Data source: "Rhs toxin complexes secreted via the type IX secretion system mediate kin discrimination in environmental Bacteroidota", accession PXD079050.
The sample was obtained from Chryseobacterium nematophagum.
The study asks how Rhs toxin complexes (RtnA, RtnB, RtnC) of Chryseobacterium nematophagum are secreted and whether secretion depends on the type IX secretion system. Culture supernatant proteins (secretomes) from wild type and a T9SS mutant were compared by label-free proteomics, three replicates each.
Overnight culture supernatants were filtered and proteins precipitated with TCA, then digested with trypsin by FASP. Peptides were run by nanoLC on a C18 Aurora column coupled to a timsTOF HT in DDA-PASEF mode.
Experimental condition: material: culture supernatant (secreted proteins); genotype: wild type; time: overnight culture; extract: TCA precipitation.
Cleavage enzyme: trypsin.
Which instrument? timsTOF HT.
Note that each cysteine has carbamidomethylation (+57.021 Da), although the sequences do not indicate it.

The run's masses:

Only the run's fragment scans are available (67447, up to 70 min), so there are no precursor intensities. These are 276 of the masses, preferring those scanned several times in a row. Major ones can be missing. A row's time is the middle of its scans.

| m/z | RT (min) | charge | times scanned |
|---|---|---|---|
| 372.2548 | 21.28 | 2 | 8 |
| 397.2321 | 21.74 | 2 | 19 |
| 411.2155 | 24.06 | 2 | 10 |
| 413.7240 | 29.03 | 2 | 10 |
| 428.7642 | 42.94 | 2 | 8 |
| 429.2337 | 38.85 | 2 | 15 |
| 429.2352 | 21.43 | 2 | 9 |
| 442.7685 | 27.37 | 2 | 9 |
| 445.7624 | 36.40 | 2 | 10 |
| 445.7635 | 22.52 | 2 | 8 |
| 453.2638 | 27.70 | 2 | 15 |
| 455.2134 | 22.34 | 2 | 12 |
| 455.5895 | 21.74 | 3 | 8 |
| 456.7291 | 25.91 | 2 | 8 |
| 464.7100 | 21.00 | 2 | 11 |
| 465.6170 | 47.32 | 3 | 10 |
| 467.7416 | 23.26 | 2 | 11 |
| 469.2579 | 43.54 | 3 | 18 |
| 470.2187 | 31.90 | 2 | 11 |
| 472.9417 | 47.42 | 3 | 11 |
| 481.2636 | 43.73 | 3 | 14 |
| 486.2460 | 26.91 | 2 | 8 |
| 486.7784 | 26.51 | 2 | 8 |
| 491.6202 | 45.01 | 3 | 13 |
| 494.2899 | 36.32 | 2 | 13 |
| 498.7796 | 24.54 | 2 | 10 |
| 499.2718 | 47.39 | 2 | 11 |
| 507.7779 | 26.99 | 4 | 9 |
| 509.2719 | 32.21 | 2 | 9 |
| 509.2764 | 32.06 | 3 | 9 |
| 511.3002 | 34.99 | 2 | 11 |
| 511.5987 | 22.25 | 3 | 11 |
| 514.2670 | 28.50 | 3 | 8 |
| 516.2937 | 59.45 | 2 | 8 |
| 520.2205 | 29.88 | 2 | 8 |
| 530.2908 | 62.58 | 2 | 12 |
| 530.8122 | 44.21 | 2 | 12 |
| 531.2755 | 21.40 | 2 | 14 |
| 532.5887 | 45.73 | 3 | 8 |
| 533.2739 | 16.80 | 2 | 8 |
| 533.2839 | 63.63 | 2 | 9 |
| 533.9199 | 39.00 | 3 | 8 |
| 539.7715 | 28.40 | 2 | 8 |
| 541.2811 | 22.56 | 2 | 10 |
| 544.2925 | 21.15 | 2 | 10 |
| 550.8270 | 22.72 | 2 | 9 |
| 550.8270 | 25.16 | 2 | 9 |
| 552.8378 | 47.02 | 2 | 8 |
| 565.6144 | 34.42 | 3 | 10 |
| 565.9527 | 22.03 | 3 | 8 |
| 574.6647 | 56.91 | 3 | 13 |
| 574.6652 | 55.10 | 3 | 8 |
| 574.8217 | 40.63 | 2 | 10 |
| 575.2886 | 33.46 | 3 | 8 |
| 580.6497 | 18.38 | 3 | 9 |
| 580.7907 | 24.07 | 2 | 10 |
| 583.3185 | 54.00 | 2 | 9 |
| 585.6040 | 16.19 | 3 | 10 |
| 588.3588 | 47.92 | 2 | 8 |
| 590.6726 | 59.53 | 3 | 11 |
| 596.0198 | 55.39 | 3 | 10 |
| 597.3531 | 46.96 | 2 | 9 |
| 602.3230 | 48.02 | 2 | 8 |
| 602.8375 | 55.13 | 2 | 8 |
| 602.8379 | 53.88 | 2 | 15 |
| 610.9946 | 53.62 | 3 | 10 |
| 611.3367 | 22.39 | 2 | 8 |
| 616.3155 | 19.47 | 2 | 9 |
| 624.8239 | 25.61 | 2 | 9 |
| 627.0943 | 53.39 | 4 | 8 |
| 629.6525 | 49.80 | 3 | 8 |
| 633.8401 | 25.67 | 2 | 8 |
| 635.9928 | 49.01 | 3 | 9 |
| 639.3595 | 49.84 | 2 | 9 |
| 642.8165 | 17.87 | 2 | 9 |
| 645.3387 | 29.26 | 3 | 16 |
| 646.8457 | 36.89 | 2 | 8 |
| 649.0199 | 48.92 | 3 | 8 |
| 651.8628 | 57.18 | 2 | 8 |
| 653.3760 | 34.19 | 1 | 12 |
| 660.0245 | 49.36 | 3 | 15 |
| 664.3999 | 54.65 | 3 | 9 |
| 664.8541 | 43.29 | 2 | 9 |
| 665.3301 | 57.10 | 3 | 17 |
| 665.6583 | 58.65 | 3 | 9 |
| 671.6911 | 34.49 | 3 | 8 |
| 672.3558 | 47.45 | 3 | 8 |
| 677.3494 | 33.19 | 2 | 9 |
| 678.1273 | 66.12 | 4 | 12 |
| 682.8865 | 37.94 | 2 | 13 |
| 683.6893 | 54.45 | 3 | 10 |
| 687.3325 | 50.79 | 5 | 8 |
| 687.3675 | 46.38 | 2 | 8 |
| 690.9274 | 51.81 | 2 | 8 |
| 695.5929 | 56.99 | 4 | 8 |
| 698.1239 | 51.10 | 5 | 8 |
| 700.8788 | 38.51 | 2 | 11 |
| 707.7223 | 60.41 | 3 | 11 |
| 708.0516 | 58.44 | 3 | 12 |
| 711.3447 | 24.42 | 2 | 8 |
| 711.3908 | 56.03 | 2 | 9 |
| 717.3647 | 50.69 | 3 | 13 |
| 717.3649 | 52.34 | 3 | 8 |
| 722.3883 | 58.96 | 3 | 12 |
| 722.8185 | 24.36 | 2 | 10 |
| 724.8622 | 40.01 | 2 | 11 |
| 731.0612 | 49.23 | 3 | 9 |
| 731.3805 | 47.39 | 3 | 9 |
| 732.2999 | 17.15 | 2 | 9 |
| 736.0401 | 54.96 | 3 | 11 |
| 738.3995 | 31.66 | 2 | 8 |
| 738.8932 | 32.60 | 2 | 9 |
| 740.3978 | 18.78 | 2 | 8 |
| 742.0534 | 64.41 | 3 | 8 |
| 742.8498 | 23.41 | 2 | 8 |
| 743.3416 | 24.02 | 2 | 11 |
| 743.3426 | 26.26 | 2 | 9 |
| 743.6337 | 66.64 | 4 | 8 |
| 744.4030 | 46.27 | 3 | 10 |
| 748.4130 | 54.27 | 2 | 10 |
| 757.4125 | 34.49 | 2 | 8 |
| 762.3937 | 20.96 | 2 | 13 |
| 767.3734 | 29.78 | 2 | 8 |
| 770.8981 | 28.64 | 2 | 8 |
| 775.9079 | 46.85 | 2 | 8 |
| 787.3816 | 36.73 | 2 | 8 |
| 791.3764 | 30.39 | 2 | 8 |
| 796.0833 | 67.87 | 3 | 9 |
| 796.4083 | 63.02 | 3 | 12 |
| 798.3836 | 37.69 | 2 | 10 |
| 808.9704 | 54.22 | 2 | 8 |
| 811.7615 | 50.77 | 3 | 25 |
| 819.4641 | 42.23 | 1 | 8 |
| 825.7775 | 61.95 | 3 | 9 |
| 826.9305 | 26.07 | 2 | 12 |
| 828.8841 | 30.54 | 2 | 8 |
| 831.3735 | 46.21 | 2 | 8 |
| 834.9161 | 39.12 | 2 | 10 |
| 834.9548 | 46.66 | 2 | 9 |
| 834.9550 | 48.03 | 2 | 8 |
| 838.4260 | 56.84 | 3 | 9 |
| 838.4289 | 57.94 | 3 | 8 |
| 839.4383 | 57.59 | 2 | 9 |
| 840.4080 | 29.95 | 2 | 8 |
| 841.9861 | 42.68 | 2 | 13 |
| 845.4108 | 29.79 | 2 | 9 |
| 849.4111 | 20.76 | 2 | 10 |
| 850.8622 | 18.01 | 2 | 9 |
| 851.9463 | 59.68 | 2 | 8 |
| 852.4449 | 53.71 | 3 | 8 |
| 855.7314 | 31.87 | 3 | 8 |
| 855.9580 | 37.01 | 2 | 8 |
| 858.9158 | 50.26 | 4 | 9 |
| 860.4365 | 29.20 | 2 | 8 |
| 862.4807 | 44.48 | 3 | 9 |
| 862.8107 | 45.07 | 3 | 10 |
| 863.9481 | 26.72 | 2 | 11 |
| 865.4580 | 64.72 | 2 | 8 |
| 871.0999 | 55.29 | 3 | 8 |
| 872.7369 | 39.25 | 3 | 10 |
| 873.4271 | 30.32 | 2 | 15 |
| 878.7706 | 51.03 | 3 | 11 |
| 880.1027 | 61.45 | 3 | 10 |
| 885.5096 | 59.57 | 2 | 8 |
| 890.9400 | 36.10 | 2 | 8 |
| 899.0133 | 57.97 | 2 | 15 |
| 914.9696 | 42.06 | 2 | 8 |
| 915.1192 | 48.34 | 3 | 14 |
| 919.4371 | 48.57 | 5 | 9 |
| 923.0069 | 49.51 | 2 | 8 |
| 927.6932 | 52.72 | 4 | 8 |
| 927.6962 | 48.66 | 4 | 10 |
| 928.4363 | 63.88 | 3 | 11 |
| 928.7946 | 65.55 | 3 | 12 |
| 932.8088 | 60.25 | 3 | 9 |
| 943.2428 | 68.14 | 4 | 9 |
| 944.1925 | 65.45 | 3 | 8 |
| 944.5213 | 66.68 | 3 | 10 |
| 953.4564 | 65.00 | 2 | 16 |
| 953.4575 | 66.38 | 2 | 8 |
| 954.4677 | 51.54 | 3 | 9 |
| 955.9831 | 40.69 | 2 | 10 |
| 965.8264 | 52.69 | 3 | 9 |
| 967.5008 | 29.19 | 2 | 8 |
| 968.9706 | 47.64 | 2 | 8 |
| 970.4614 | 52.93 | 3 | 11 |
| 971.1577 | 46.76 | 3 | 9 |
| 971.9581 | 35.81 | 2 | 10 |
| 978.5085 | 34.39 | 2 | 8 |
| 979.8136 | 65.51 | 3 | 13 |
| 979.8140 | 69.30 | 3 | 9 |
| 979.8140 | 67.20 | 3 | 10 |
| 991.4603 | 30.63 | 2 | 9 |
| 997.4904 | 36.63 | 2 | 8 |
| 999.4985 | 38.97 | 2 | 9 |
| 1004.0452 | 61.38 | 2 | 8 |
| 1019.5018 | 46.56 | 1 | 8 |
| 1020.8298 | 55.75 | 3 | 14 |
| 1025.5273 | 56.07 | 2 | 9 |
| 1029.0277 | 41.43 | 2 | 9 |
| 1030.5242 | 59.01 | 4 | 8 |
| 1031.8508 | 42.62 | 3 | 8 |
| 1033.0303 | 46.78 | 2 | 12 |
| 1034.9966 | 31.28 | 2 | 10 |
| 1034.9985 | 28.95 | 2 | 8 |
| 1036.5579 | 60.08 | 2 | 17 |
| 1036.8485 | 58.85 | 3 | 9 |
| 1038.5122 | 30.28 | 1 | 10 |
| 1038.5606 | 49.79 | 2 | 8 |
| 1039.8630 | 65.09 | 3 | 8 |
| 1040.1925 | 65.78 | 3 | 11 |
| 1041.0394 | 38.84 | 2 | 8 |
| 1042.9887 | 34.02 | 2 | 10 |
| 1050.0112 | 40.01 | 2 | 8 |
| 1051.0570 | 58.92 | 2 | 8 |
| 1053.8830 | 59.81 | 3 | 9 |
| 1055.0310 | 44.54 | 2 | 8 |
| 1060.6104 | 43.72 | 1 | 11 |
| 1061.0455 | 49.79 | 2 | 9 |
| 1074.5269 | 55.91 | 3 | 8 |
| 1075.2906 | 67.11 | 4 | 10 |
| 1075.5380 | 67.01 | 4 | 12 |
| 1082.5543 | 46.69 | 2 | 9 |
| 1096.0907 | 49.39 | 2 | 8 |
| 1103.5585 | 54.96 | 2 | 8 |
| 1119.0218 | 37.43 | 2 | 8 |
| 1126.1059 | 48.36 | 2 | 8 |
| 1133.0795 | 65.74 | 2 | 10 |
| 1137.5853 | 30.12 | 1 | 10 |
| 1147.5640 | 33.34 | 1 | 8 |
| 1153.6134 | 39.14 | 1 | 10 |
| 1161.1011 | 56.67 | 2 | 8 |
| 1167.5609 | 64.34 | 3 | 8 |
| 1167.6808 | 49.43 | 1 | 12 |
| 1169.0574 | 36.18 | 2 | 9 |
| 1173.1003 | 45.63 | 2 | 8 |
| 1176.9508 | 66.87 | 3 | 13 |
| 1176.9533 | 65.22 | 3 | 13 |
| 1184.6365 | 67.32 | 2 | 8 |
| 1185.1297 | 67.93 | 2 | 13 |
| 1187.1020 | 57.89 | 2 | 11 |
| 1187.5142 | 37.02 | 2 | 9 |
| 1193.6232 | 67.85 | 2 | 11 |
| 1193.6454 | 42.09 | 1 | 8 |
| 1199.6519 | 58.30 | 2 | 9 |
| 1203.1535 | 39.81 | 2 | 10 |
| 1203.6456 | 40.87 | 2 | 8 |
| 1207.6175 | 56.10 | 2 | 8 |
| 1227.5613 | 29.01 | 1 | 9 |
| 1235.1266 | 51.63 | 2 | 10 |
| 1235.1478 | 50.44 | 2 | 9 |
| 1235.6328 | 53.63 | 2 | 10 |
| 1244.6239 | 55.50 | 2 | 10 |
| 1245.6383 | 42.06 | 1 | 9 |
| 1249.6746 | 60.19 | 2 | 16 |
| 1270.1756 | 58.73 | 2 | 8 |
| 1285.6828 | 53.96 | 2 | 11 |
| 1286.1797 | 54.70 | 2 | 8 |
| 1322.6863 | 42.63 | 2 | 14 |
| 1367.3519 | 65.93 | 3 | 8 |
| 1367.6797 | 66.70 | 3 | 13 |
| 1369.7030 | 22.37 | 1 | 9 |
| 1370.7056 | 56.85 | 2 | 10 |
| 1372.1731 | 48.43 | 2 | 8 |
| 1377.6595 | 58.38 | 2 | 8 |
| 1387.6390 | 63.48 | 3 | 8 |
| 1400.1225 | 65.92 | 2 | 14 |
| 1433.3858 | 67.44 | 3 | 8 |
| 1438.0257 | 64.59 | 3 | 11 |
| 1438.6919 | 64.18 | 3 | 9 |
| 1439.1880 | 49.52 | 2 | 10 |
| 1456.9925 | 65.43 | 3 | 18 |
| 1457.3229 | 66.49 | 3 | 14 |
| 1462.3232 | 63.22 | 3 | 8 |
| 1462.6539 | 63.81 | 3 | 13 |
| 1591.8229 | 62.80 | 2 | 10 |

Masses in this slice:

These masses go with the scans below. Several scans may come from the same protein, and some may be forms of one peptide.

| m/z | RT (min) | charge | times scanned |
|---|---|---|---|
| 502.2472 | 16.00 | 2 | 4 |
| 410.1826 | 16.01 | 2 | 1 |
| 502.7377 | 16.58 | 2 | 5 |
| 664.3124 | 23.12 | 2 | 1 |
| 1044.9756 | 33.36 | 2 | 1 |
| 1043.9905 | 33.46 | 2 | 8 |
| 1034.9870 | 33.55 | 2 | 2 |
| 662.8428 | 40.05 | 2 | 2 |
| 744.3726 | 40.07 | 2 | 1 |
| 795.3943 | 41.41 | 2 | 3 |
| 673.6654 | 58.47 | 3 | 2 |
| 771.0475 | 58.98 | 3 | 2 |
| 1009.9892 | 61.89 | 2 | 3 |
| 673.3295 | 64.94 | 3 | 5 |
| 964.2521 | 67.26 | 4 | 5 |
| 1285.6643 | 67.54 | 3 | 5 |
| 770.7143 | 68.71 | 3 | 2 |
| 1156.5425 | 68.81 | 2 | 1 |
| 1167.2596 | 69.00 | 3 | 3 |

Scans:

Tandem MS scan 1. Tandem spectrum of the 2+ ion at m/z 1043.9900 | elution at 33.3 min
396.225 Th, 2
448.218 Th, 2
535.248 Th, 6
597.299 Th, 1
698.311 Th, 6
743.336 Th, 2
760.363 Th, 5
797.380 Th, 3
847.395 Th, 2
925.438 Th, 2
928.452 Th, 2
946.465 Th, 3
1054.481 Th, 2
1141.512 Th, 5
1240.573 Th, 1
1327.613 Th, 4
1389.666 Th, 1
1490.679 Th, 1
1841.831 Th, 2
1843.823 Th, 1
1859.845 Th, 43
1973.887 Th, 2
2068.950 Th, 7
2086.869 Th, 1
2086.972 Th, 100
Assignment: LNPASNYSVSEQVYSTGDR, secure
Protein: Uncharacterized protein (D1632_05035, A0A3M7LFH3)
Peak identities: b(4) = 396.225; y(4) = 448.218; y(5) = 535.248; b(6) = 597.299; y(6) = 698.311; b(7)-NH3 = 743.336; b(7) = 760.363; y(7) = 797.380; b(8) = 847.395; y(8) = 925.438; b(9)-H2O = 928.452; b(9) = 946.465; y(9) = 1054.481; y(10) = 1141.512; y(11) = 1240.573; y(12) = 1327.613; b(13) = 1389.666; y(13) = 1490.679; y(17)-H2O = 1841.831; y(17) = 1859.845; y(18) = 1973.887; precursor = 2086.972

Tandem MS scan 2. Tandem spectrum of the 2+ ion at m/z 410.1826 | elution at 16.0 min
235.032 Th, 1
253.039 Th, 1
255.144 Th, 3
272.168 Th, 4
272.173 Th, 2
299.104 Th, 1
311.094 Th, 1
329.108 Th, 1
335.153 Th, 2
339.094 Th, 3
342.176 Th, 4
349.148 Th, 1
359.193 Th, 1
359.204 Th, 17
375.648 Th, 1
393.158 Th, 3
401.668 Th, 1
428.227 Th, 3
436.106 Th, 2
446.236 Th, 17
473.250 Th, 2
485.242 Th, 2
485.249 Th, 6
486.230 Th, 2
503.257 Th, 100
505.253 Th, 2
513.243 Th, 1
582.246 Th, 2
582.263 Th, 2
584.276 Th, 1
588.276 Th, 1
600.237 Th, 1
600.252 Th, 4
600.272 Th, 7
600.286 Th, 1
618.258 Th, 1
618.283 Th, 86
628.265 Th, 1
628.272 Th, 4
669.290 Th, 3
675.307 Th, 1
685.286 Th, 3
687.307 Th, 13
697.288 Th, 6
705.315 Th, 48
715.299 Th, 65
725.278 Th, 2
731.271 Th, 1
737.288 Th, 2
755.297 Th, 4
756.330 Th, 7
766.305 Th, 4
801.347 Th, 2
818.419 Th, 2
Assignment: NSDGSSPR, secure
Protein: Uncharacterized protein (D1632_05035, A0A3M7LFH3)
Peak identities: y(2)-NH3 = 255.144; y(2) = 272.173; y(3)-NH3 = 342.176; y(3) = 359.204; precursor-NH3 2+ = 401.668; y(4)-H2O = 428.227; y(4) = 446.236; y(5)-H2O = 485.249; y(5)-NH3 = 486.230; y(5) = 503.257; y(6)-H2O = 600.272; y(6) = 618.283; y(7)-H2O = 687.307; y(7) = 705.315

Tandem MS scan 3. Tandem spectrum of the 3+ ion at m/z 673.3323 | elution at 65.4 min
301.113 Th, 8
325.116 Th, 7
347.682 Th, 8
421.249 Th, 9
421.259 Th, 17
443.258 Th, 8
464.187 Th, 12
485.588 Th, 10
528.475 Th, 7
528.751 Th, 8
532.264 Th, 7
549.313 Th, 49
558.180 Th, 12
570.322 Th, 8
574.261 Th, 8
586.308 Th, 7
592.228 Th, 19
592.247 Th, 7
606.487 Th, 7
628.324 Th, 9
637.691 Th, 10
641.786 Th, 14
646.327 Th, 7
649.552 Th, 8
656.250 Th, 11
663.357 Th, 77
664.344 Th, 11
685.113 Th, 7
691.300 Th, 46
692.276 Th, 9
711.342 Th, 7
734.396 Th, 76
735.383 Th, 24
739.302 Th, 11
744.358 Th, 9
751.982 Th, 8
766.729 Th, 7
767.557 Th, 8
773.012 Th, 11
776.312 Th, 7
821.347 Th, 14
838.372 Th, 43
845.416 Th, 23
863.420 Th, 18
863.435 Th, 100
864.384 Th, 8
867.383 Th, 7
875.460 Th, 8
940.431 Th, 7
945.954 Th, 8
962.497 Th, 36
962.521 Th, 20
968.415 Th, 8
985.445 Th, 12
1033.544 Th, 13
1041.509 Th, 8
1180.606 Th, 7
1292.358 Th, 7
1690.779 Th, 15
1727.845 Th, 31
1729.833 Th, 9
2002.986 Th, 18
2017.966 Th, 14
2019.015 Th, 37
Assignment: NDAYQVFFAVEANGAFVR, secure
Protein: Uncharacterized protein (D1632_05035, A0A3M7LFH3)
Peak identities: b(3) = 301.113; y(3) = 421.259; y(5) = 549.313; b(5) = 592.228; y(6)-NH3 = 646.327; y(6) = 663.357; y(12) 2+ = 664.344; b(6) = 691.300; y(7) = 734.396; b(7)-NH3 = 821.347; b(7) = 838.372; y(8)-H2O = 845.416; y(8) = 863.435; y(9) = 962.497; b(8)-NH3 = 968.415; b(8) = 985.445; y(10) = 1033.544; y(11) = 1180.606; precursor = 2017.966

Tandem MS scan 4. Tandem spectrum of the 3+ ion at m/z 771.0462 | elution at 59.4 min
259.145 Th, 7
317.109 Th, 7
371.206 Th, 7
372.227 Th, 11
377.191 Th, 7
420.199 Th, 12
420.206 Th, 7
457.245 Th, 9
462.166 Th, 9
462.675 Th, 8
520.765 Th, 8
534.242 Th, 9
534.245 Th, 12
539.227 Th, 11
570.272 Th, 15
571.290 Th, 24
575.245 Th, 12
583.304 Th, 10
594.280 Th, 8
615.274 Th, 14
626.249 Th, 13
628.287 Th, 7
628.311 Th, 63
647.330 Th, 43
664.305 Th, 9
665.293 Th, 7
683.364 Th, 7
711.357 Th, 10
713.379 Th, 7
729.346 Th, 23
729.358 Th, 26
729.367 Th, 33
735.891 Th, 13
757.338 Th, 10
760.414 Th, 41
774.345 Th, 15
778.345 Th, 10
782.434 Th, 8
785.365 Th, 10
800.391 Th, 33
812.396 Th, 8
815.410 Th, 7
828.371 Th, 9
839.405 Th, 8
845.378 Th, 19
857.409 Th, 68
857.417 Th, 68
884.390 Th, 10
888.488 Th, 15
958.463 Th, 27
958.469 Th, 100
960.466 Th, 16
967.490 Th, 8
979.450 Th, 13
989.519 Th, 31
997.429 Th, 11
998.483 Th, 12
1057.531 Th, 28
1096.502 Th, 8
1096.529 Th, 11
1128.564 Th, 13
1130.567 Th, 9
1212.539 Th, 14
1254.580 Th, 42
Assignment: GSIFYNN[+0.9840]SLWAVTGATGGGYFK, uncertain; or GSIFYN[+0.9840]NSLWAVTGATGGGYFK, outside chance
Same sequence; the site is what is uncertain.
Protein: Uncharacterized protein (D1632_05035, A0A3M7LFH3)
Peak identities (first sequence): int(NN[+0.9840]S) = 317.109; int(LWA) = 371.206; y(9)-H2O 2+ = 420.206; y(3) = 457.245; y(5) = 571.290; y(6) = 628.311; b(6)-H2O = 664.305; b(6)-NH3 = 665.293; y(7) = 729.358; y(8) = 800.391; y(16) 2+ = 815.410; y(9)-H2O = 839.405; y(9) = 857.417; b(8) = 884.390; y(10) = 958.463; b(9)-H2O = 979.450; y(11) = 1057.531; y(12) = 1128.564; b(11) = 1254.580

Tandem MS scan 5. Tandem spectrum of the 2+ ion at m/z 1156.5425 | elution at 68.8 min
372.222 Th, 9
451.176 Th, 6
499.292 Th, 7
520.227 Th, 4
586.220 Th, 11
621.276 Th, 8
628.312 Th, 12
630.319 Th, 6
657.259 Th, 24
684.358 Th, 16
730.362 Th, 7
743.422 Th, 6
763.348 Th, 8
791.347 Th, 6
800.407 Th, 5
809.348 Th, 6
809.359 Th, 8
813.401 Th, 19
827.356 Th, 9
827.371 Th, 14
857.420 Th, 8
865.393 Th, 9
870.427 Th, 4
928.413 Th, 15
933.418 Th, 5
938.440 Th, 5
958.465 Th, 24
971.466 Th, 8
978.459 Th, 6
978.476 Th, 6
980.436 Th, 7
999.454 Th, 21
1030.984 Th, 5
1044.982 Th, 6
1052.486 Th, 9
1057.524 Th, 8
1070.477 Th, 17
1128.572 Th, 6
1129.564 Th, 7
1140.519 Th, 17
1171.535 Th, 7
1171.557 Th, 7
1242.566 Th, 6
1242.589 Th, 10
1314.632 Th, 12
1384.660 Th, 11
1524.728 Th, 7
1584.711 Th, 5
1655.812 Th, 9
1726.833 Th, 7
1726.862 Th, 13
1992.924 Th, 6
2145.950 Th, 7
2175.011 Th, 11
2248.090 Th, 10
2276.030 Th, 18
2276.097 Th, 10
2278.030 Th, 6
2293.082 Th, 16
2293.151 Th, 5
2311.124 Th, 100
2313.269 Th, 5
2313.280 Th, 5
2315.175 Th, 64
Assignment: GSIFYN[+0.9840]N[+0.9840]SLWAVTGATGGGYFK, favoured
Protein: Uncharacterized protein (D1632_05035, A0A3M7LFH3), if the peptide is right
Peak identities: y(6) = 628.312; y(8) = 800.407; y(9) = 857.420; y(10) = 958.465; b(9)-H2O = 980.436; y(11) = 1057.524; y(12) = 1128.572; y(13) = 1314.632; y(17)-H2O = 1726.833

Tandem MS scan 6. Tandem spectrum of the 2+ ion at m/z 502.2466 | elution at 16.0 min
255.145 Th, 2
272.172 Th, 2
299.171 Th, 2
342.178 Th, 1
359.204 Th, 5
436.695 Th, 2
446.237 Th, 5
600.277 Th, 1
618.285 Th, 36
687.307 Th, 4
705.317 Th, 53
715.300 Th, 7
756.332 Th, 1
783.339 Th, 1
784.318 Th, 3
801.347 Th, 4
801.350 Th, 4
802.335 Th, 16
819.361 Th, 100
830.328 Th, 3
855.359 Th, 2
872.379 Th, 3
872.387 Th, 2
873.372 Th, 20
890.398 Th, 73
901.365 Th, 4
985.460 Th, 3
Against scan 2, the neutral mass is about 184.13 Da heavier. Recurring here: scan 2's y(2), y(3), y(4), y(6) and y(7).
Assignment: IANSDGSSPR, secure
Protein: Uncharacterized protein (D1632_05035, A0A3M7LFH3)
Peak identities: y(2)-NH3 = 255.145; y(2) = 272.172; b(3) = 299.171; y(3)-NH3 = 342.178; y(3) = 359.204; y(9)-H2O 2+ = 436.695; y(4) = 446.237; y(6)-H2O = 600.277; y(6) = 618.285; y(7)-H2O = 687.307; y(7) = 705.317; y(8)-H2O = 801.350; y(8)-NH3 = 802.335; y(8) = 819.361; y(9)-H2O = 872.387; y(9)-NH3 = 873.372; y(9) = 890.398

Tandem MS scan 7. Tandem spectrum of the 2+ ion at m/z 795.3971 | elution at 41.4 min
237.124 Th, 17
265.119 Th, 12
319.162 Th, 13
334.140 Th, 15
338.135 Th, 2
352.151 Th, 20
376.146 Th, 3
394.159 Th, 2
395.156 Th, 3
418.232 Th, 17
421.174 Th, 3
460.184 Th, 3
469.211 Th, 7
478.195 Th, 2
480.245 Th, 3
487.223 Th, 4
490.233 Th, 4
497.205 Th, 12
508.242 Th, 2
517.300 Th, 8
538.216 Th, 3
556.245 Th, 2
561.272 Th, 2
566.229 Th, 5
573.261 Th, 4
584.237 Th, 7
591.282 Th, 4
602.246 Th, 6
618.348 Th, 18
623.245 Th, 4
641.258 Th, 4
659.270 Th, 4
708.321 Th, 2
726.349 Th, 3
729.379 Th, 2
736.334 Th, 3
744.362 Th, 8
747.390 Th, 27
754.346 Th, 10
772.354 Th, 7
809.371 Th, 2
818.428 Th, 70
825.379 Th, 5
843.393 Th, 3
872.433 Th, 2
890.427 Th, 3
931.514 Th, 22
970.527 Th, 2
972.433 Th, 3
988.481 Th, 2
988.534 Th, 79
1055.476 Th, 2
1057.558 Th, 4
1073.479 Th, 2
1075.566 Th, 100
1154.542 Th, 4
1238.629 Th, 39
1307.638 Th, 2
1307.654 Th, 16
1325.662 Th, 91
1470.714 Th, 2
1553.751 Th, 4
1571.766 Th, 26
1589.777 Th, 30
Assignment: TYSYSGLAQ[+0.9840]TVVDGK, secure
Protein: Uncharacterized protein (D1632_05035, A0A3M7LFH3)
Peak identities: a(2) = 237.124; b(2) = 265.119; y(3) = 319.162; b(3)-H2O = 334.140; int(SYS) = 338.135; b(3) = 352.151; int(SYSG) = 395.156; y(4) = 418.232; b(4)-H2O = 497.205; y(5) = 517.300; b(5)-H2O = 584.237; b(5) = 602.246; y(6) = 618.348; b(6)-H2O = 641.258; b(6) = 659.270; y(7)-H2O = 729.379; a(7) = 744.362; y(7) = 747.390; b(7)-H2O = 754.346; b(7) = 772.354; y(8) = 818.428; b(8)-H2O = 825.379; b(8) = 843.393; y(9) = 931.514; y(10)-H2O = 970.527; b(9) = 972.433; y(10) = 988.534; b(10)-H2O = 1055.476; y(11)-H2O = 1057.558; b(10) = 1073.479; y(11) = 1075.566; b(11)-H2O = 1154.542; y(12) = 1238.629; y(13)-H2O = 1307.654; y(13) = 1325.662; y(14)-H2O = 1470.714; precursor = 1589.777

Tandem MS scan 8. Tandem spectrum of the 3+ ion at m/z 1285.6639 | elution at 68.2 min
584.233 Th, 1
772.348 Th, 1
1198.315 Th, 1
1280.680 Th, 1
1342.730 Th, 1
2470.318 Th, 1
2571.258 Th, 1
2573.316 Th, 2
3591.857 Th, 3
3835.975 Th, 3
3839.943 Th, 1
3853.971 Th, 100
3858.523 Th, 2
Assignment: TYSYSGLAQTVVDGKN[+0.9840]TLVLDTEYAYIALSDKGVAK, outside chance; or TYSYSGLAQTVVDGKNTLVLDTEYAYIALSDKGVAK as its M+1 isotope, outside chance; or TYSYSGLAQ[+0.9840]TVVDGKNTLVLDTEYAYIALSDKGVAK, outside chance
Protein: Uncharacterized protein (D1632_05035, A0A3M7LFH3), if the peptide is right
Peak identities (first sequence): b(5)-H2O = 584.233; b(7) = 772.348; y(25) 2+ = 1342.730; y(23) = 2470.318

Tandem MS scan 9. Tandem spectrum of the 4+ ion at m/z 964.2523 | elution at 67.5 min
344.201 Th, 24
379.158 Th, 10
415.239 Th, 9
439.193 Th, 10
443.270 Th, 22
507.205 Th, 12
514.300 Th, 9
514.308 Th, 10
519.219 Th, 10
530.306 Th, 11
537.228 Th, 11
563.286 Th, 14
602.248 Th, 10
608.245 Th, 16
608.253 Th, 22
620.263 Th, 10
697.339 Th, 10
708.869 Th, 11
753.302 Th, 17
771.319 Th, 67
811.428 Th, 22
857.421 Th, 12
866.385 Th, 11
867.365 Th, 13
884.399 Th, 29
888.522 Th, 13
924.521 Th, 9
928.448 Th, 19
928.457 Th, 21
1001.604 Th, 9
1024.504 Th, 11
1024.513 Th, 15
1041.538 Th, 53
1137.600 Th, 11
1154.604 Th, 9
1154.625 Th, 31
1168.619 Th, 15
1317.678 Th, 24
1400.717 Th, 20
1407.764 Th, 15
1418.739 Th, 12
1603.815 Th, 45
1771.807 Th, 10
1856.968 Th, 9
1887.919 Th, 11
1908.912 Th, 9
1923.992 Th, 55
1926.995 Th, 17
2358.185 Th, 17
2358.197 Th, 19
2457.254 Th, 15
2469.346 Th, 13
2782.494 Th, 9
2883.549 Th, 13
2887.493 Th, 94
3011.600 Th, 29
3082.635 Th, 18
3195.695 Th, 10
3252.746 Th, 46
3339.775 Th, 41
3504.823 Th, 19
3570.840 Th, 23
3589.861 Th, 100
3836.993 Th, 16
Against scan 7, this peptide measures about 2264.20 Da heavier. Recurring here: that scan's b(5). Shifted by that mass: scan 7's y(7) to 3011.600 (y(28) here), y(8) to 3082.635 (y(29) here), y(9) to 3195.695 (y(30) here), y(10) to 3252.746 (y(31) here), y(11) to 3339.775 (y(32) here).
Assignment: TYSYSGLAQTVVDGKNTLVLDTEYAYIALSDKGVAK, probable
Protein: Uncharacterized protein (D1632_05035, A0A3M7LFH3)
Peak identities: b(5) = 602.248; y(9) = 888.522; y(10) = 1001.604; y(17) = 1856.968; y(23) = 2469.346; y(26) = 2782.494; y(27) = 2883.549; y(28) = 3011.600; y(29) = 3082.635; y(30) = 3195.695; y(31) = 3252.746; y(32) = 3339.775; y(34) = 3589.861

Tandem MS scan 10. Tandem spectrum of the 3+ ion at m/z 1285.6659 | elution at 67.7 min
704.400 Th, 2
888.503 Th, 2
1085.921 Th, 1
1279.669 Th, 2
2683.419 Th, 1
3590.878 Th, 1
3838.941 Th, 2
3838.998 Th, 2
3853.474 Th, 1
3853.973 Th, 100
Assignment: TYSYSGLAQTVVDGKNTLVLDTEYAYIALSDKGVAK as its M+1 isotope, uncertain
Protein: Uncharacterized protein (D1632_05035, A0A3M7LFH3), if the peptide is right
Peak identities: y(7) = 704.400; y(9) = 888.503; precursor-NH3 3+ = 1279.669; y(25) = 2683.419; precursor = 3853.973

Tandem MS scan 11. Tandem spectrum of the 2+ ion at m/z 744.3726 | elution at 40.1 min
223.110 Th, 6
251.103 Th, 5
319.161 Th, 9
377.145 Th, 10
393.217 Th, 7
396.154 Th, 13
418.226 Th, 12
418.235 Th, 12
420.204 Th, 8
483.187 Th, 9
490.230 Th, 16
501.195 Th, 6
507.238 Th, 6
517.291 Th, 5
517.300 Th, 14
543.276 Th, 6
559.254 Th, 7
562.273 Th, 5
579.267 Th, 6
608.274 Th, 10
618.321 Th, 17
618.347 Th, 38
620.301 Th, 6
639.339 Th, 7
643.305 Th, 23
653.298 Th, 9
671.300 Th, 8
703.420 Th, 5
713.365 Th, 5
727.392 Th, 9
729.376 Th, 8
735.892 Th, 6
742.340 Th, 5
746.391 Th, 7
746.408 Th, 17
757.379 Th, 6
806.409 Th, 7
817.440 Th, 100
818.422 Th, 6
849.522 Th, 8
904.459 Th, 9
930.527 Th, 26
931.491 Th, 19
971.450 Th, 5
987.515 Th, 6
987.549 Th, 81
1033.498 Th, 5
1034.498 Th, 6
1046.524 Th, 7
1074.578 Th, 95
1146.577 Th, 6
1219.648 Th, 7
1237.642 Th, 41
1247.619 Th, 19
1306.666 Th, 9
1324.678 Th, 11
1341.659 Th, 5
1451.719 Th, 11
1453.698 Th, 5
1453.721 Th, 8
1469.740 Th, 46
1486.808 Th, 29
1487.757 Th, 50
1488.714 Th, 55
Relative to scan 7, this peptide measures about 102.05 Da lighter. Recurring here: scan 7's y(3), y(4), y(5) and y(6). Shifted by that mass: scan 7's b(10) to 971.450 (b(9) here).
Assignment: YSYSGLAQTVVDGK, secure
Protein: Uncharacterized protein (D1632_05035, A0A3M7LFH3)
Peak identities: a(2) = 223.110; b(2) = 251.103; y(3) = 319.161; b(3)-H2O = 396.154; y(4) = 418.226; b(4)-H2O = 483.187; b(4) = 501.195; y(5) = 517.300; y(6) = 618.347; a(6) = 643.305; b(6)-H2O = 653.298; b(6) = 671.300; y(7)-NH3 = 729.376; b(7) = 742.340; y(7) = 746.408; y(8) = 817.440; y(9) = 930.527; b(9) = 971.450; y(10) = 987.549; y(11) = 1074.578; y(12)-H2O = 1219.648; y(12) = 1237.642; y(13)-H2O = 1306.666; y(13) = 1324.678

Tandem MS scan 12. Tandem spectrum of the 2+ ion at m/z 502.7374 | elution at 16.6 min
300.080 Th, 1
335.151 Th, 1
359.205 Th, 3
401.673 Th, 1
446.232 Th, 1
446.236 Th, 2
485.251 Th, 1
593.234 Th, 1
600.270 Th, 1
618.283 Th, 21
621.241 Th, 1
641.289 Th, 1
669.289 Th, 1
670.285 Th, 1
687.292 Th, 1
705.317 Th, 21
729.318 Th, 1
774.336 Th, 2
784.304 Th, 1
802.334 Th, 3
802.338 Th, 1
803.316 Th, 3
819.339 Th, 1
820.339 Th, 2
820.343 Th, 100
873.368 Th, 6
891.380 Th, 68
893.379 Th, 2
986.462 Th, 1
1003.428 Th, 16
Relative to scan 6, this peptide measures about 0.98 Da heavier. Recurring here: scan 6's y(3), y(4), y(6) and y(7). Moved by the same mass: that scan's y(8) to 820.343, y(9) to 891.380.
Assignment: IAN[+0.9840]SDGSSPR, secure
Protein: Uncharacterized protein (D1632_05035, A0A3M7LFH3)
Peak identities: y(3) = 359.205; y(8)-H2O 2+ = 401.673; y(4) = 446.236; y(5)-H2O = 485.251; y(6)-H2O = 600.270; y(6) = 618.283; y(7) = 705.317; y(8)-H2O = 802.334; y(8)-NH3 = 803.316; y(8) = 820.343; y(9)-H2O = 873.368; y(9) = 891.380

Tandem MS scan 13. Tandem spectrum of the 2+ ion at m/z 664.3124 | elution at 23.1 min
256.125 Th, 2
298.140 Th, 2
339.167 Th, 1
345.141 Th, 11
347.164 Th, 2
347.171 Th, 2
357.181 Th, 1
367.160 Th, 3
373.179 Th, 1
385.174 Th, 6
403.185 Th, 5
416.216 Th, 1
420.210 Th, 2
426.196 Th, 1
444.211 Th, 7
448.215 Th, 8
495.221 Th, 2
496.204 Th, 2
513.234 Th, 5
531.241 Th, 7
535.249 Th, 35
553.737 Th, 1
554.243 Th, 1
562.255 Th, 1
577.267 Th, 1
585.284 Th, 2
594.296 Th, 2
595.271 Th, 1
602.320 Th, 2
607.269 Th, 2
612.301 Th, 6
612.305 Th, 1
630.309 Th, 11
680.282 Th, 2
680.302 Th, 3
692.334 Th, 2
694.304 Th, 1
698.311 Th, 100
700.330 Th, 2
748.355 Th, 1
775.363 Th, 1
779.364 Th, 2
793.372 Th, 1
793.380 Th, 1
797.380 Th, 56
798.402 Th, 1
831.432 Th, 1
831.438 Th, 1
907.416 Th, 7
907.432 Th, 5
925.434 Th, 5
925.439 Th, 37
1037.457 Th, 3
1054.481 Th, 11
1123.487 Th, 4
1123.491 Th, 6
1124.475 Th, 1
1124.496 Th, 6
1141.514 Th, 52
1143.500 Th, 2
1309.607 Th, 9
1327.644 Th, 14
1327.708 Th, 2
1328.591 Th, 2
Relative to scan 1, the neutral mass is about 759.36 Da lighter. Recurring here: that scan's y(4), y(5), y(6), y(7), y(8), y(9) and y(10). Moved by the same mass: that scan's b(13) to 630.309 (b(6) here).
Assignment: SVSEQVYSTGDR, secure
Protein: Uncharacterized protein (D1632_05035, A0A3M7LFH3)
Peak identities: int(SEQ) = 345.141; y(3) = 347.164; b(4)-H2O = 385.174; b(4) = 403.185; int(VSEQ) = 444.211; y(4) = 448.215; b(5)-H2O = 513.234; b(5) = 531.241; y(5) = 535.249; y(10)-H2O 2+ = 562.255; b(6)-H2O = 612.301; b(6) = 630.309; y(6)-H2O = 680.302; y(6) = 698.311; b(7)-H2O = 775.363; y(7)-H2O = 779.364; b(7) = 793.372; y(7) = 797.380; y(8)-H2O = 907.432; y(8) = 925.439; y(9)-NH3 = 1037.457; y(9) = 1054.481; y(10)-NH3 = 1124.496; y(10) = 1141.514

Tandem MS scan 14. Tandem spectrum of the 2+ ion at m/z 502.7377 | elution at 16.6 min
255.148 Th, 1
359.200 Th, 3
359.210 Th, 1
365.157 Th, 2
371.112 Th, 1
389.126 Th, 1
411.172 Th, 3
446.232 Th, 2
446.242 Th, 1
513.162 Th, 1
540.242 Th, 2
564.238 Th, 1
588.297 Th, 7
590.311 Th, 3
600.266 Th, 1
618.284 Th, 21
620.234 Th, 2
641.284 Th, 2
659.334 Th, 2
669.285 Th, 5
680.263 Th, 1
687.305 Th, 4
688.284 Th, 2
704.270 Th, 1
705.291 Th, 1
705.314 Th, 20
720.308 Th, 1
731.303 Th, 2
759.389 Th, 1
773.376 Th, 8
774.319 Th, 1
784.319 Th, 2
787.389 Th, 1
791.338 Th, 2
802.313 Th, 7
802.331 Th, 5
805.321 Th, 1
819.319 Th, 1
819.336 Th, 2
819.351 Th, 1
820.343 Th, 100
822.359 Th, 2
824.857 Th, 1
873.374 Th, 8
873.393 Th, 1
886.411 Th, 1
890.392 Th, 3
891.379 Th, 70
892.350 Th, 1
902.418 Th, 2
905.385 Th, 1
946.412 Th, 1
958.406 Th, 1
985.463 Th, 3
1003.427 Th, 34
Same precursor as scan 12 and at about the same time. Recurring here: that scan's y(3), y(4), y(6), y(7), y(8) and y(9).
Assignment: IAN[+0.9840]SDGSSPR, secure
Protein: Uncharacterized protein (D1632_05035, A0A3M7LFH3)
Peak identities: y(2)-NH3 = 255.148; y(3) = 359.200; int(AN[+0.9840]SD) = 389.126; y(4) = 446.232; y(6)-H2O = 600.266; y(6) = 618.284; y(7)-H2O = 687.305; y(7)-NH3 = 688.284; y(7) = 705.314; y(8)-H2O = 802.331; y(8) = 820.343; y(9)-H2O = 873.374; y(9) = 891.379

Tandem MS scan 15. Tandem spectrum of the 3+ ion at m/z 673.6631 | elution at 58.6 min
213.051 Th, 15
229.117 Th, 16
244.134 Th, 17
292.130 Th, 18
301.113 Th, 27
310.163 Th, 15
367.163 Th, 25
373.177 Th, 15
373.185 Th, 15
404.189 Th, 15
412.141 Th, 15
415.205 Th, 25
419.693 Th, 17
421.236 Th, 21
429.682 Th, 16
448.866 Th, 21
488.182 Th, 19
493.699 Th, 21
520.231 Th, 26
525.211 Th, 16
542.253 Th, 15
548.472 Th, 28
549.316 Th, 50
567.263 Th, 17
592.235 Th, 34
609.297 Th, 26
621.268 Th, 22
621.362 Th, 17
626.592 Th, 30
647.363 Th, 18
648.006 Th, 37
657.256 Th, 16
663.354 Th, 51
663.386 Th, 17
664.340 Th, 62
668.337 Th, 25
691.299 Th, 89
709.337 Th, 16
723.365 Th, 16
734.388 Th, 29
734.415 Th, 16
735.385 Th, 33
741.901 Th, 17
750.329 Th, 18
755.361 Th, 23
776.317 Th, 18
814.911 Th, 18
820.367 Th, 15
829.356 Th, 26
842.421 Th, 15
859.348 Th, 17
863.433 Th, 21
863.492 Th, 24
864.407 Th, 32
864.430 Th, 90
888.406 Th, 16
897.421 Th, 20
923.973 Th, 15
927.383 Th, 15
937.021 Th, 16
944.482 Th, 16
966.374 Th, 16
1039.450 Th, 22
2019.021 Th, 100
Relative to scan 3, the neutral mass is about 0.99 Da heavier. Shared peaks include scan 3's b(3), b(5), b(6) and y(5). Shifted by that mass: scan 3's y(6) to 664.340, y(7) to 735.385, y(8) to 864.430.
Assignment: NDAYQVFFAVEAN[+0.9840]GAFVR, favoured; or NDAYQVFFAVEANGAFVR as its M+1 isotope, outside chance
Deamidation and a 13C precursor both add about 1 Da.
Protein: Uncharacterized protein (D1632_05035, A0A3M7LFH3)
Peak identities (first sequence): b(2)-NH3 = 213.051; b(3) = 301.113; y(5) = 549.316; b(5) = 592.235; y(6) = 664.340; b(6) = 691.299; y(7) = 735.385; b(7)-H2O = 820.367; y(8) = 864.430; b(9)-NH3 = 1039.450

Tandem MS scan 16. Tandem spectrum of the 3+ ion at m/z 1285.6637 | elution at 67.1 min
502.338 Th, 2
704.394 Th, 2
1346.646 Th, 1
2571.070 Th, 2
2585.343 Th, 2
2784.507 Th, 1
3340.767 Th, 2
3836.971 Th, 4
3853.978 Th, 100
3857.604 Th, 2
Assignment: TYSYSGLAQTVVDGKN[+0.9840]TLVLDTEYAYIALSDKGVAK, outside chance; or TYSYSGLAQ[+0.9840]TVVDGKNTLVLDTEYAYIALSDKGVAK, outside chance; or TYSYSGLAQTVVDGKNTLVLDTEYAYIALSDKGVAK as its M+1 isotope, outside chance
Protein: Uncharacterized protein (D1632_05035, A0A3M7LFH3), if the peptide is right
Peak identities (first sequence): y(5) = 502.338; y(7) = 704.394; y(24) = 2585.343; y(32) = 3340.767

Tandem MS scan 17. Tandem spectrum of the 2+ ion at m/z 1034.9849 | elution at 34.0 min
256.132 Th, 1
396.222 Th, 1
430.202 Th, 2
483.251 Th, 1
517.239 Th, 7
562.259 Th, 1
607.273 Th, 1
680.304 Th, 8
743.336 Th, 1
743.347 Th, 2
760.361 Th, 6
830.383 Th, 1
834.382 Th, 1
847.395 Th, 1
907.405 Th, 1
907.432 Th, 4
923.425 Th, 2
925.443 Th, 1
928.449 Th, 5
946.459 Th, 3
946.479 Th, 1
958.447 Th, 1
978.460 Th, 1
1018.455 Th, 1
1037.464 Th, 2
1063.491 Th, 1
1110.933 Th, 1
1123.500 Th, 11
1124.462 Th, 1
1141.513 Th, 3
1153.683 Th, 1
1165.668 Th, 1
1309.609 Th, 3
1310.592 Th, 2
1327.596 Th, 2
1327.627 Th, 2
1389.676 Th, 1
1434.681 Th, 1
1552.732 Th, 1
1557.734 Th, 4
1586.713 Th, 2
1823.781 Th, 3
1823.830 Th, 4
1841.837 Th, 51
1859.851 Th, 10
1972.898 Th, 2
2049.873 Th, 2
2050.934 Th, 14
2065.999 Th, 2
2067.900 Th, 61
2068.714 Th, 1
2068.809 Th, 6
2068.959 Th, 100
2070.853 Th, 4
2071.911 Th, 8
Compared with scan 1, this peptide measures about 18.01 Da lighter. Recurring here: that scan's b(4), b(7), b(8), b(9) and b(13). Moved by the same mass: that scan's y(4) to 430.202, y(5) to 517.239, y(6) to 680.304, y(8) to 907.432, y(10) to 1123.500.
Assignment: LNPASNYSVSEQVYST[-18.0106]GDR, uncertain; or LNPASNYSVSEQVYSTGD[-18.0106]R, outside chance
Same sequence; the site is what is uncertain.
Protein: Uncharacterized protein (D1632_05035, A0A3M7LFH3), if the peptide is right
Peak identities (first sequence): int(PAS) = 256.132; b(4) = 396.222; y(4) = 430.202; b(5) = 483.251; y(5) = 517.239; y(10) 2+ = 562.259; y(6) = 680.304; b(7)-NH3 = 743.336; b(7) = 760.361; b(8)-NH3 = 830.383; b(8) = 847.395; y(8) = 907.432; b(9)-H2O = 928.449; b(9) = 946.459; y(9)-H2O = 1018.455; y(10) = 1123.500; y(12) = 1309.609; b(13) = 1389.676; b(14) = 1552.732; y(14) = 1586.713; y(17)-H2O = 1823.830; y(17) = 1841.837; precursor = 2068.959

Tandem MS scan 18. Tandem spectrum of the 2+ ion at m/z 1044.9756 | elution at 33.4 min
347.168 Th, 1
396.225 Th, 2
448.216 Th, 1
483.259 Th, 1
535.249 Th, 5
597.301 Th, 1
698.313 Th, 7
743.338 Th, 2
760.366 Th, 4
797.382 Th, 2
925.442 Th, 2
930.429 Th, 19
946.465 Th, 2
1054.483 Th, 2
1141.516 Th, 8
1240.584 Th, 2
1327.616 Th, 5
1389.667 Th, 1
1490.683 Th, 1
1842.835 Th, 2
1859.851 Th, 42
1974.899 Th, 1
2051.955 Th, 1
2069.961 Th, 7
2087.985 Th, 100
Assignment: LN[+0.9840]PASNYSVSEQVYSTGDR as its M+1 isotope, uncertain; or LNPASN[+0.9840]YSVSEQVYSTGDR as its M+1 isotope, outside chance
Protein: Uncharacterized protein (D1632_05035, A0A3M7LFH3)
Peak identities (first sequence): y(3) = 347.168; y(4) = 448.216; y(5) = 535.249; y(6) = 698.313; b(7)-H2O = 743.338; y(7) = 797.382; y(8) = 925.442; y(17) 2+ = 930.429; y(9) = 1054.483; y(10) = 1141.516; y(11) = 1240.584; y(12) = 1327.616; y(13) = 1490.683; y(17)-NH3 = 1842.835; y(17) = 1859.851

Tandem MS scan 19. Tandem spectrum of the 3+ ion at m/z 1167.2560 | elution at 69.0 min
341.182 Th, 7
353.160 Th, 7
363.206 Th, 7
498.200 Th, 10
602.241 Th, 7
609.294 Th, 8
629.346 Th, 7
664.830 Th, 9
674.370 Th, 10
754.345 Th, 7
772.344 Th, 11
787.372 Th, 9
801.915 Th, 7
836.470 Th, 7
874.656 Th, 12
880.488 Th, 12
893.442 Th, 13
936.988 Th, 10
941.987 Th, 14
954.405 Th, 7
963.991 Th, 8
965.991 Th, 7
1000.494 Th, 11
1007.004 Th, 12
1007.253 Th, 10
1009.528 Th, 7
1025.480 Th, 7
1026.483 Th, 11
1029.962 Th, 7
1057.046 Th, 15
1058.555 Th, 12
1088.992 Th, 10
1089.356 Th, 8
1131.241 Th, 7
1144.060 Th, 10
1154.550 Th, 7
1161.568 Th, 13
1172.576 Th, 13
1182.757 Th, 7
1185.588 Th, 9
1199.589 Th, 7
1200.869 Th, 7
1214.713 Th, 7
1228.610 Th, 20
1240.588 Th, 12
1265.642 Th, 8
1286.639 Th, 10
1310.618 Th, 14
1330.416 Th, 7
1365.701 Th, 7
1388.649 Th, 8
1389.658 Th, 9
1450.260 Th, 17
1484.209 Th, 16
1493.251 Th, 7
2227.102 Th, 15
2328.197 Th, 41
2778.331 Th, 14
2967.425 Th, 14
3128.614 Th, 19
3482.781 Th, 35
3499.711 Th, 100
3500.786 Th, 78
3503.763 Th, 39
Assignment: TYSYSGLAQTVVDGKNTLVLDTEYAYIALSDK as its M+1 isotope, uncertain; or TYSYSGLAQ[+0.9840]TVVDGKNTLVLDTEYAYIALSDK, outside chance
Deamidation and a 13C precursor both add about 1 Da.
Protein: Uncharacterized protein (D1632_05035, A0A3M7LFH3), if the peptide is right
Peak identities (first sequence): b(5) = 602.241; y(6)-NH3 = 629.346; b(7)-H2O = 754.345; b(7) = 772.344; y(8) = 880.488; b(17) 2+ = 893.442; b(9)-NH3 = 954.405; b(11)-NH3 = 1154.550; y(10) = 1172.576; b(23) 2+ = 1228.610; y(12) = 1388.649; y(12) iso1 = 1389.658; y(21) = 2328.197

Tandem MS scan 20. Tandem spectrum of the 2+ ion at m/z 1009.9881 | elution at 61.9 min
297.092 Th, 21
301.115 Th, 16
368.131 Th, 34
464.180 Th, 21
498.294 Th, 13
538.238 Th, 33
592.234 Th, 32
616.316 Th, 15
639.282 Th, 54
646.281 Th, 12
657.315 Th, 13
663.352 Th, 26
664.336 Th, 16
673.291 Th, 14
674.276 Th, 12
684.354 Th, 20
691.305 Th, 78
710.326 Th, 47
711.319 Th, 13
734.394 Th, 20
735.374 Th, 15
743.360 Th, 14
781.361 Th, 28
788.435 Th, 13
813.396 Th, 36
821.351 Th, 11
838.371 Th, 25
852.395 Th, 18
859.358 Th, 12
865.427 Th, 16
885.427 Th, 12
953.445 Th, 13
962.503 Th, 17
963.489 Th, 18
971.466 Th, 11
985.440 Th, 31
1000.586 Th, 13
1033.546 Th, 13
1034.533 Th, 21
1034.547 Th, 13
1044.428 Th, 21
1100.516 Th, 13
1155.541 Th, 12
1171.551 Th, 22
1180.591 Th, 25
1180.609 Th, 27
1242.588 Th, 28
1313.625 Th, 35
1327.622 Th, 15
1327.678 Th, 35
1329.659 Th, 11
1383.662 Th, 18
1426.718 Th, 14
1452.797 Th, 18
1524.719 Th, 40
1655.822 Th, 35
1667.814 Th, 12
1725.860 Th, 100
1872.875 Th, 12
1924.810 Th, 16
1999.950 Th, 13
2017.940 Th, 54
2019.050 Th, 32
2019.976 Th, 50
Assignment: NDAYQVFFAVEANGAFVR as its M+1 isotope, probable
Protein: Uncharacterized protein (D1632_05035, A0A3M7LFH3)
Peak identities: b(3) = 301.115; b(4) = 464.180; b(5) = 592.234; y(6) = 663.352; y(12) 2+ = 664.336; b(6)-H2O = 673.291; b(6)-NH3 = 674.276; b(6) = 691.305; y(7) = 734.394; b(7)-NH3 = 821.351; b(7) = 838.371; y(9) = 962.503; b(8) = 985.440; y(10) = 1033.546; y(10) iso1 = 1034.547; b(10) = 1155.541; y(11) = 1180.609; y(12) = 1327.678

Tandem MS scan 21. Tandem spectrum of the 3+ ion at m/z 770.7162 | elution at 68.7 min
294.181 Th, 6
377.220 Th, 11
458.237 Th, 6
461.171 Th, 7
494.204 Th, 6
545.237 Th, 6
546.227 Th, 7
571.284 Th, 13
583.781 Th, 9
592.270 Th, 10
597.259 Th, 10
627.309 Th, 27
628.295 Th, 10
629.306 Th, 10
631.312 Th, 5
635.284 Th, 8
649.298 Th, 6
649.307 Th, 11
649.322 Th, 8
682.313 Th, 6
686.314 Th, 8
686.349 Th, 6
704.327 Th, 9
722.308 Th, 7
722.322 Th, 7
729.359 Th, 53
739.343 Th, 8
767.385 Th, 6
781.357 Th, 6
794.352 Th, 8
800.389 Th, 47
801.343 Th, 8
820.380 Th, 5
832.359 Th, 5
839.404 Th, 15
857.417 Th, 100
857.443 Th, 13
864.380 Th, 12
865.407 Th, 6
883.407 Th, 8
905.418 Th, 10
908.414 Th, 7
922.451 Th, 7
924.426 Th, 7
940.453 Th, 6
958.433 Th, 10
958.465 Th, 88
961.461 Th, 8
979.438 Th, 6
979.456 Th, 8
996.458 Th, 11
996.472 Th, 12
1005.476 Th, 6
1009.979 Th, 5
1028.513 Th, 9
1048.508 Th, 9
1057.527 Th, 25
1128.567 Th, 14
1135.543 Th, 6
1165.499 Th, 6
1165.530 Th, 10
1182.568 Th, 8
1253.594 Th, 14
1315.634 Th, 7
Assignment: GSIFYNNSLWAVTGATGGGYFK, secure
Protein: Uncharacterized protein (D1632_05035, A0A3M7LFH3)
Peak identities: y(2) = 294.181; int(SLWA) = 458.237; y(5) = 571.284; y(13)-NH3 2+ = 649.322; b(6) = 682.313; y(7) = 729.359; y(8) = 800.389; y(9)-H2O = 839.404; y(9) = 857.417; b(8) = 883.407; y(10)-H2O = 940.453; y(10) = 958.465; b(9)-NH3 = 979.456; b(9) = 996.472; y(11) = 1057.527; y(12) = 1128.567; b(10)-NH3 = 1165.530; b(10) = 1182.568; b(11) = 1253.594

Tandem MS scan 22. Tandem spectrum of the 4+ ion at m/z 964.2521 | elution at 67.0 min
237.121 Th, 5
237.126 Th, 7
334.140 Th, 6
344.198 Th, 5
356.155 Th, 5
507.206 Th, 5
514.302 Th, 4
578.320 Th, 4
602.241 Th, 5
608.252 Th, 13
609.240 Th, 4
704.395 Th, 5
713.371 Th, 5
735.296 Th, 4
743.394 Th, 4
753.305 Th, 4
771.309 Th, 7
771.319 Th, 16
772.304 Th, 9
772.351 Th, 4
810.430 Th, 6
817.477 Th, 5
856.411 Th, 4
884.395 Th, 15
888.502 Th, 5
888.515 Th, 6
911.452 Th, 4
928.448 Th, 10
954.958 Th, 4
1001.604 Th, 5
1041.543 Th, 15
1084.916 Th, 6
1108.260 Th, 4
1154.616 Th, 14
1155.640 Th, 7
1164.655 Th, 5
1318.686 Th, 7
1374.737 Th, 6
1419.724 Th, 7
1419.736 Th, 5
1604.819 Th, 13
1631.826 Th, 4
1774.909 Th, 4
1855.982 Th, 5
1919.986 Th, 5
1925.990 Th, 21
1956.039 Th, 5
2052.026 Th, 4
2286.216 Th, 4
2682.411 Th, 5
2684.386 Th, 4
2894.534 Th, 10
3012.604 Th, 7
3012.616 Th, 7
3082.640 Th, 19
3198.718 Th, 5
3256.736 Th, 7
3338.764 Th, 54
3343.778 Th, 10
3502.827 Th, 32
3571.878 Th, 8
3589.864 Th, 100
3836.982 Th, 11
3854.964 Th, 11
The same precursor as scan 9 and at about the same time. The peaks in common include scan 9's b(5), y(9), y(10), y(29) and y(34).
Assignment: TYSYSGLAQTVVDGKNTLVLDTEYAYIALSDKGVAK, probable
Protein: Uncharacterized protein (D1632_05035, A0A3M7LFH3)
Peak identities: a(2) = 237.121; b(3)-H2O = 334.140; b(5) = 602.241; y(7) = 704.395; b(7) = 772.351; y(8) = 817.477; y(9) = 888.515; y(10) = 1001.604; y(31) 3+ = 1084.916; y(11) = 1164.655; y(18) = 1956.039; y(29) = 3082.640; y(33) = 3502.827; y(34)-H2O = 3571.878; y(34) = 3589.864

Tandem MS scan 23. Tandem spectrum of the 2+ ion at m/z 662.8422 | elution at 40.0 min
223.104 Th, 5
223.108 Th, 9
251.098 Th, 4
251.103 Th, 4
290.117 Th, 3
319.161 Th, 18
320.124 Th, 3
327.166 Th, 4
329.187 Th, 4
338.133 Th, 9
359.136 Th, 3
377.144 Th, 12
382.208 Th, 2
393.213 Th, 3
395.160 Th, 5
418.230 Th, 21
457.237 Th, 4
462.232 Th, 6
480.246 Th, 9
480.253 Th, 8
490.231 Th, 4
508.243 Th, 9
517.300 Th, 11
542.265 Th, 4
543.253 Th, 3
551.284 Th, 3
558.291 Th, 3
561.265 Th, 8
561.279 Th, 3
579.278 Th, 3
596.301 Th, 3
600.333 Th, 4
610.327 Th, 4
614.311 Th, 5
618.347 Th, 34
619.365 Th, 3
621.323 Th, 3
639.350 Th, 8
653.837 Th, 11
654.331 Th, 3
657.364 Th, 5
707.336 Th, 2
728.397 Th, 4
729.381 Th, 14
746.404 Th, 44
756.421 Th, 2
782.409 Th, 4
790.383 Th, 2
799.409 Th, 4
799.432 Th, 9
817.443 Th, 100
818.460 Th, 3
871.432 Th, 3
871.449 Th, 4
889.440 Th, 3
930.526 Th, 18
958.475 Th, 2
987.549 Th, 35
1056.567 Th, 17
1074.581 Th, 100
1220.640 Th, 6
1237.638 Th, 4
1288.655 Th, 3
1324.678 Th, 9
Against scan 11, this peptide measures about 163.06 Da lighter. The peaks in common include scan 11's y(5), y(6), y(7), y(8), y(9), y(10), y(11) and y(12). Shifted by that mass: that scan's b(4) to 338.133 (b(3) here), b(6) to 508.243 (b(5) here), b(7) to 579.278 (b(6) here).
Assignment: SYSGLAQTVVDGK, secure
Protein: Uncharacterized protein (D1632_05035, A0A3M7LFH3)
Peak identities: a(2) = 223.108; b(2) = 251.103; y(3) = 319.161; b(3)-H2O = 320.124; b(3) = 338.133; b(4)-H2O = 377.144; b(4) = 395.160; y(4) = 418.230; a(5) = 480.246; b(5)-H2O = 490.231; b(5) = 508.243; y(5) = 517.300; a(6) = 551.284; b(6)-H2O = 561.265; b(6) = 579.278; y(6)-H2O = 600.333; y(6) = 618.347; precursor-H2O 2+ = 653.837; precursor-NH3 2+ = 654.331; b(7) = 707.336; y(7)-H2O = 728.397; y(7)-NH3 = 729.381; y(7) = 746.404; y(8)-H2O = 799.432; y(8) = 817.443; b(9)-H2O = 889.440; y(9) = 930.526; y(10) = 987.549; y(11)-H2O = 1056.567; y(11) = 1074.581; y(12) = 1237.638; precursor = 1324.678

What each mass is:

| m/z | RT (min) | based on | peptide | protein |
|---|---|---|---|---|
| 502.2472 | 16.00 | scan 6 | IANSDGSSPR | Uncharacterized protein (A0A3M7LFH3) |
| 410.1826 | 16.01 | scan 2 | NSDGSSPR | Uncharacterized protein (A0A3M7LFH3) |
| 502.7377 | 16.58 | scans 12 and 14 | IAN[+0.9840]SDGSSPR | Uncharacterized protein (A0A3M7LFH3) |
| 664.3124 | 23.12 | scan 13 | SVSEQVYSTGDR | Uncharacterized protein (A0A3M7LFH3) |
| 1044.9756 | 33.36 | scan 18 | LN[+0.9840]PASNYSVSEQVYSTGDR as its M+1 isotope (uncertain) | Uncharacterized protein (A0A3M7LFH3) |
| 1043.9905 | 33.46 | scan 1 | LNPASNYSVSEQVYSTGDR | Uncharacterized protein (A0A3M7LFH3) |
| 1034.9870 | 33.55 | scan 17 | LNPASNYSVSEQVYST[-18.0106]GDR (uncertain) | Uncharacterized protein (A0A3M7LFH3), if the peptide is right |
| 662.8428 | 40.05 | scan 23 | SYSGLAQTVVDGK | Uncharacterized protein (A0A3M7LFH3) |
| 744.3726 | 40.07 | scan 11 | YSYSGLAQTVVDGK | Uncharacterized protein (A0A3M7LFH3) |
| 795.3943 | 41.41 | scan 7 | TYSYSGLAQ[+0.9840]TVVDGK | Uncharacterized protein (A0A3M7LFH3) |
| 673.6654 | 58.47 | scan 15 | NDAYQVFFAVEAN[+0.9840]GAFVR (uncertain) | Uncharacterized protein (A0A3M7LFH3) |
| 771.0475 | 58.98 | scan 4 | GSIFYNN[+0.9840]SLWAVTGATGGGYFK (site uncertain) | Uncharacterized protein (A0A3M7LFH3) |
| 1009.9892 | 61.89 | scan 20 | NDAYQVFFAVEANGAFVR as its M+1 isotope | Uncharacterized protein (A0A3M7LFH3) |
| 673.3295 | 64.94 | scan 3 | NDAYQVFFAVEANGAFVR | Uncharacterized protein (A0A3M7LFH3) |
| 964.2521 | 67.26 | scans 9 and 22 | TYSYSGLAQTVVDGKNTLVLDTEYAYIALSDKGVAK | Uncharacterized protein (A0A3M7LFH3) |
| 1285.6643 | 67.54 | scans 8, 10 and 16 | TYSYSGLAQTVVDGKNTLVLDTEYAYIALSDKGVAK as its M+1 isotope (uncertain) | Uncharacterized protein (A0A3M7LFH3), if the peptide is right |
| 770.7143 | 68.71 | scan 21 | GSIFYNNSLWAVTGATGGGYFK | Uncharacterized protein (A0A3M7LFH3) |
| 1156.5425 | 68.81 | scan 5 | GSIFYN[+0.9840]N[+0.9840]SLWAVTGATGGGYFK (uncertain) | Uncharacterized protein (A0A3M7LFH3), if the peptide is right |
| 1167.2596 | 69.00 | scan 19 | TYSYSGLAQTVVDGKNTLVLDTEYAYIALSDK as its M+1 isotope (uncertain) | Uncharacterized protein (A0A3M7LFH3), if the peptide is right |

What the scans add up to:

- Scans 1, 2, 3, 4, 6, 7, 9, 11, 12, 13, 14, 15, 18, 20, 21, 22 and 23: 10 peptides of Uncharacterized protein (D1632_05035, A0A3M7LFH3). These scans cover residues 528-568 and 575-638 of its 733 residues. Scans 5, 8, 10, 16, 17 and 19 may belong here too.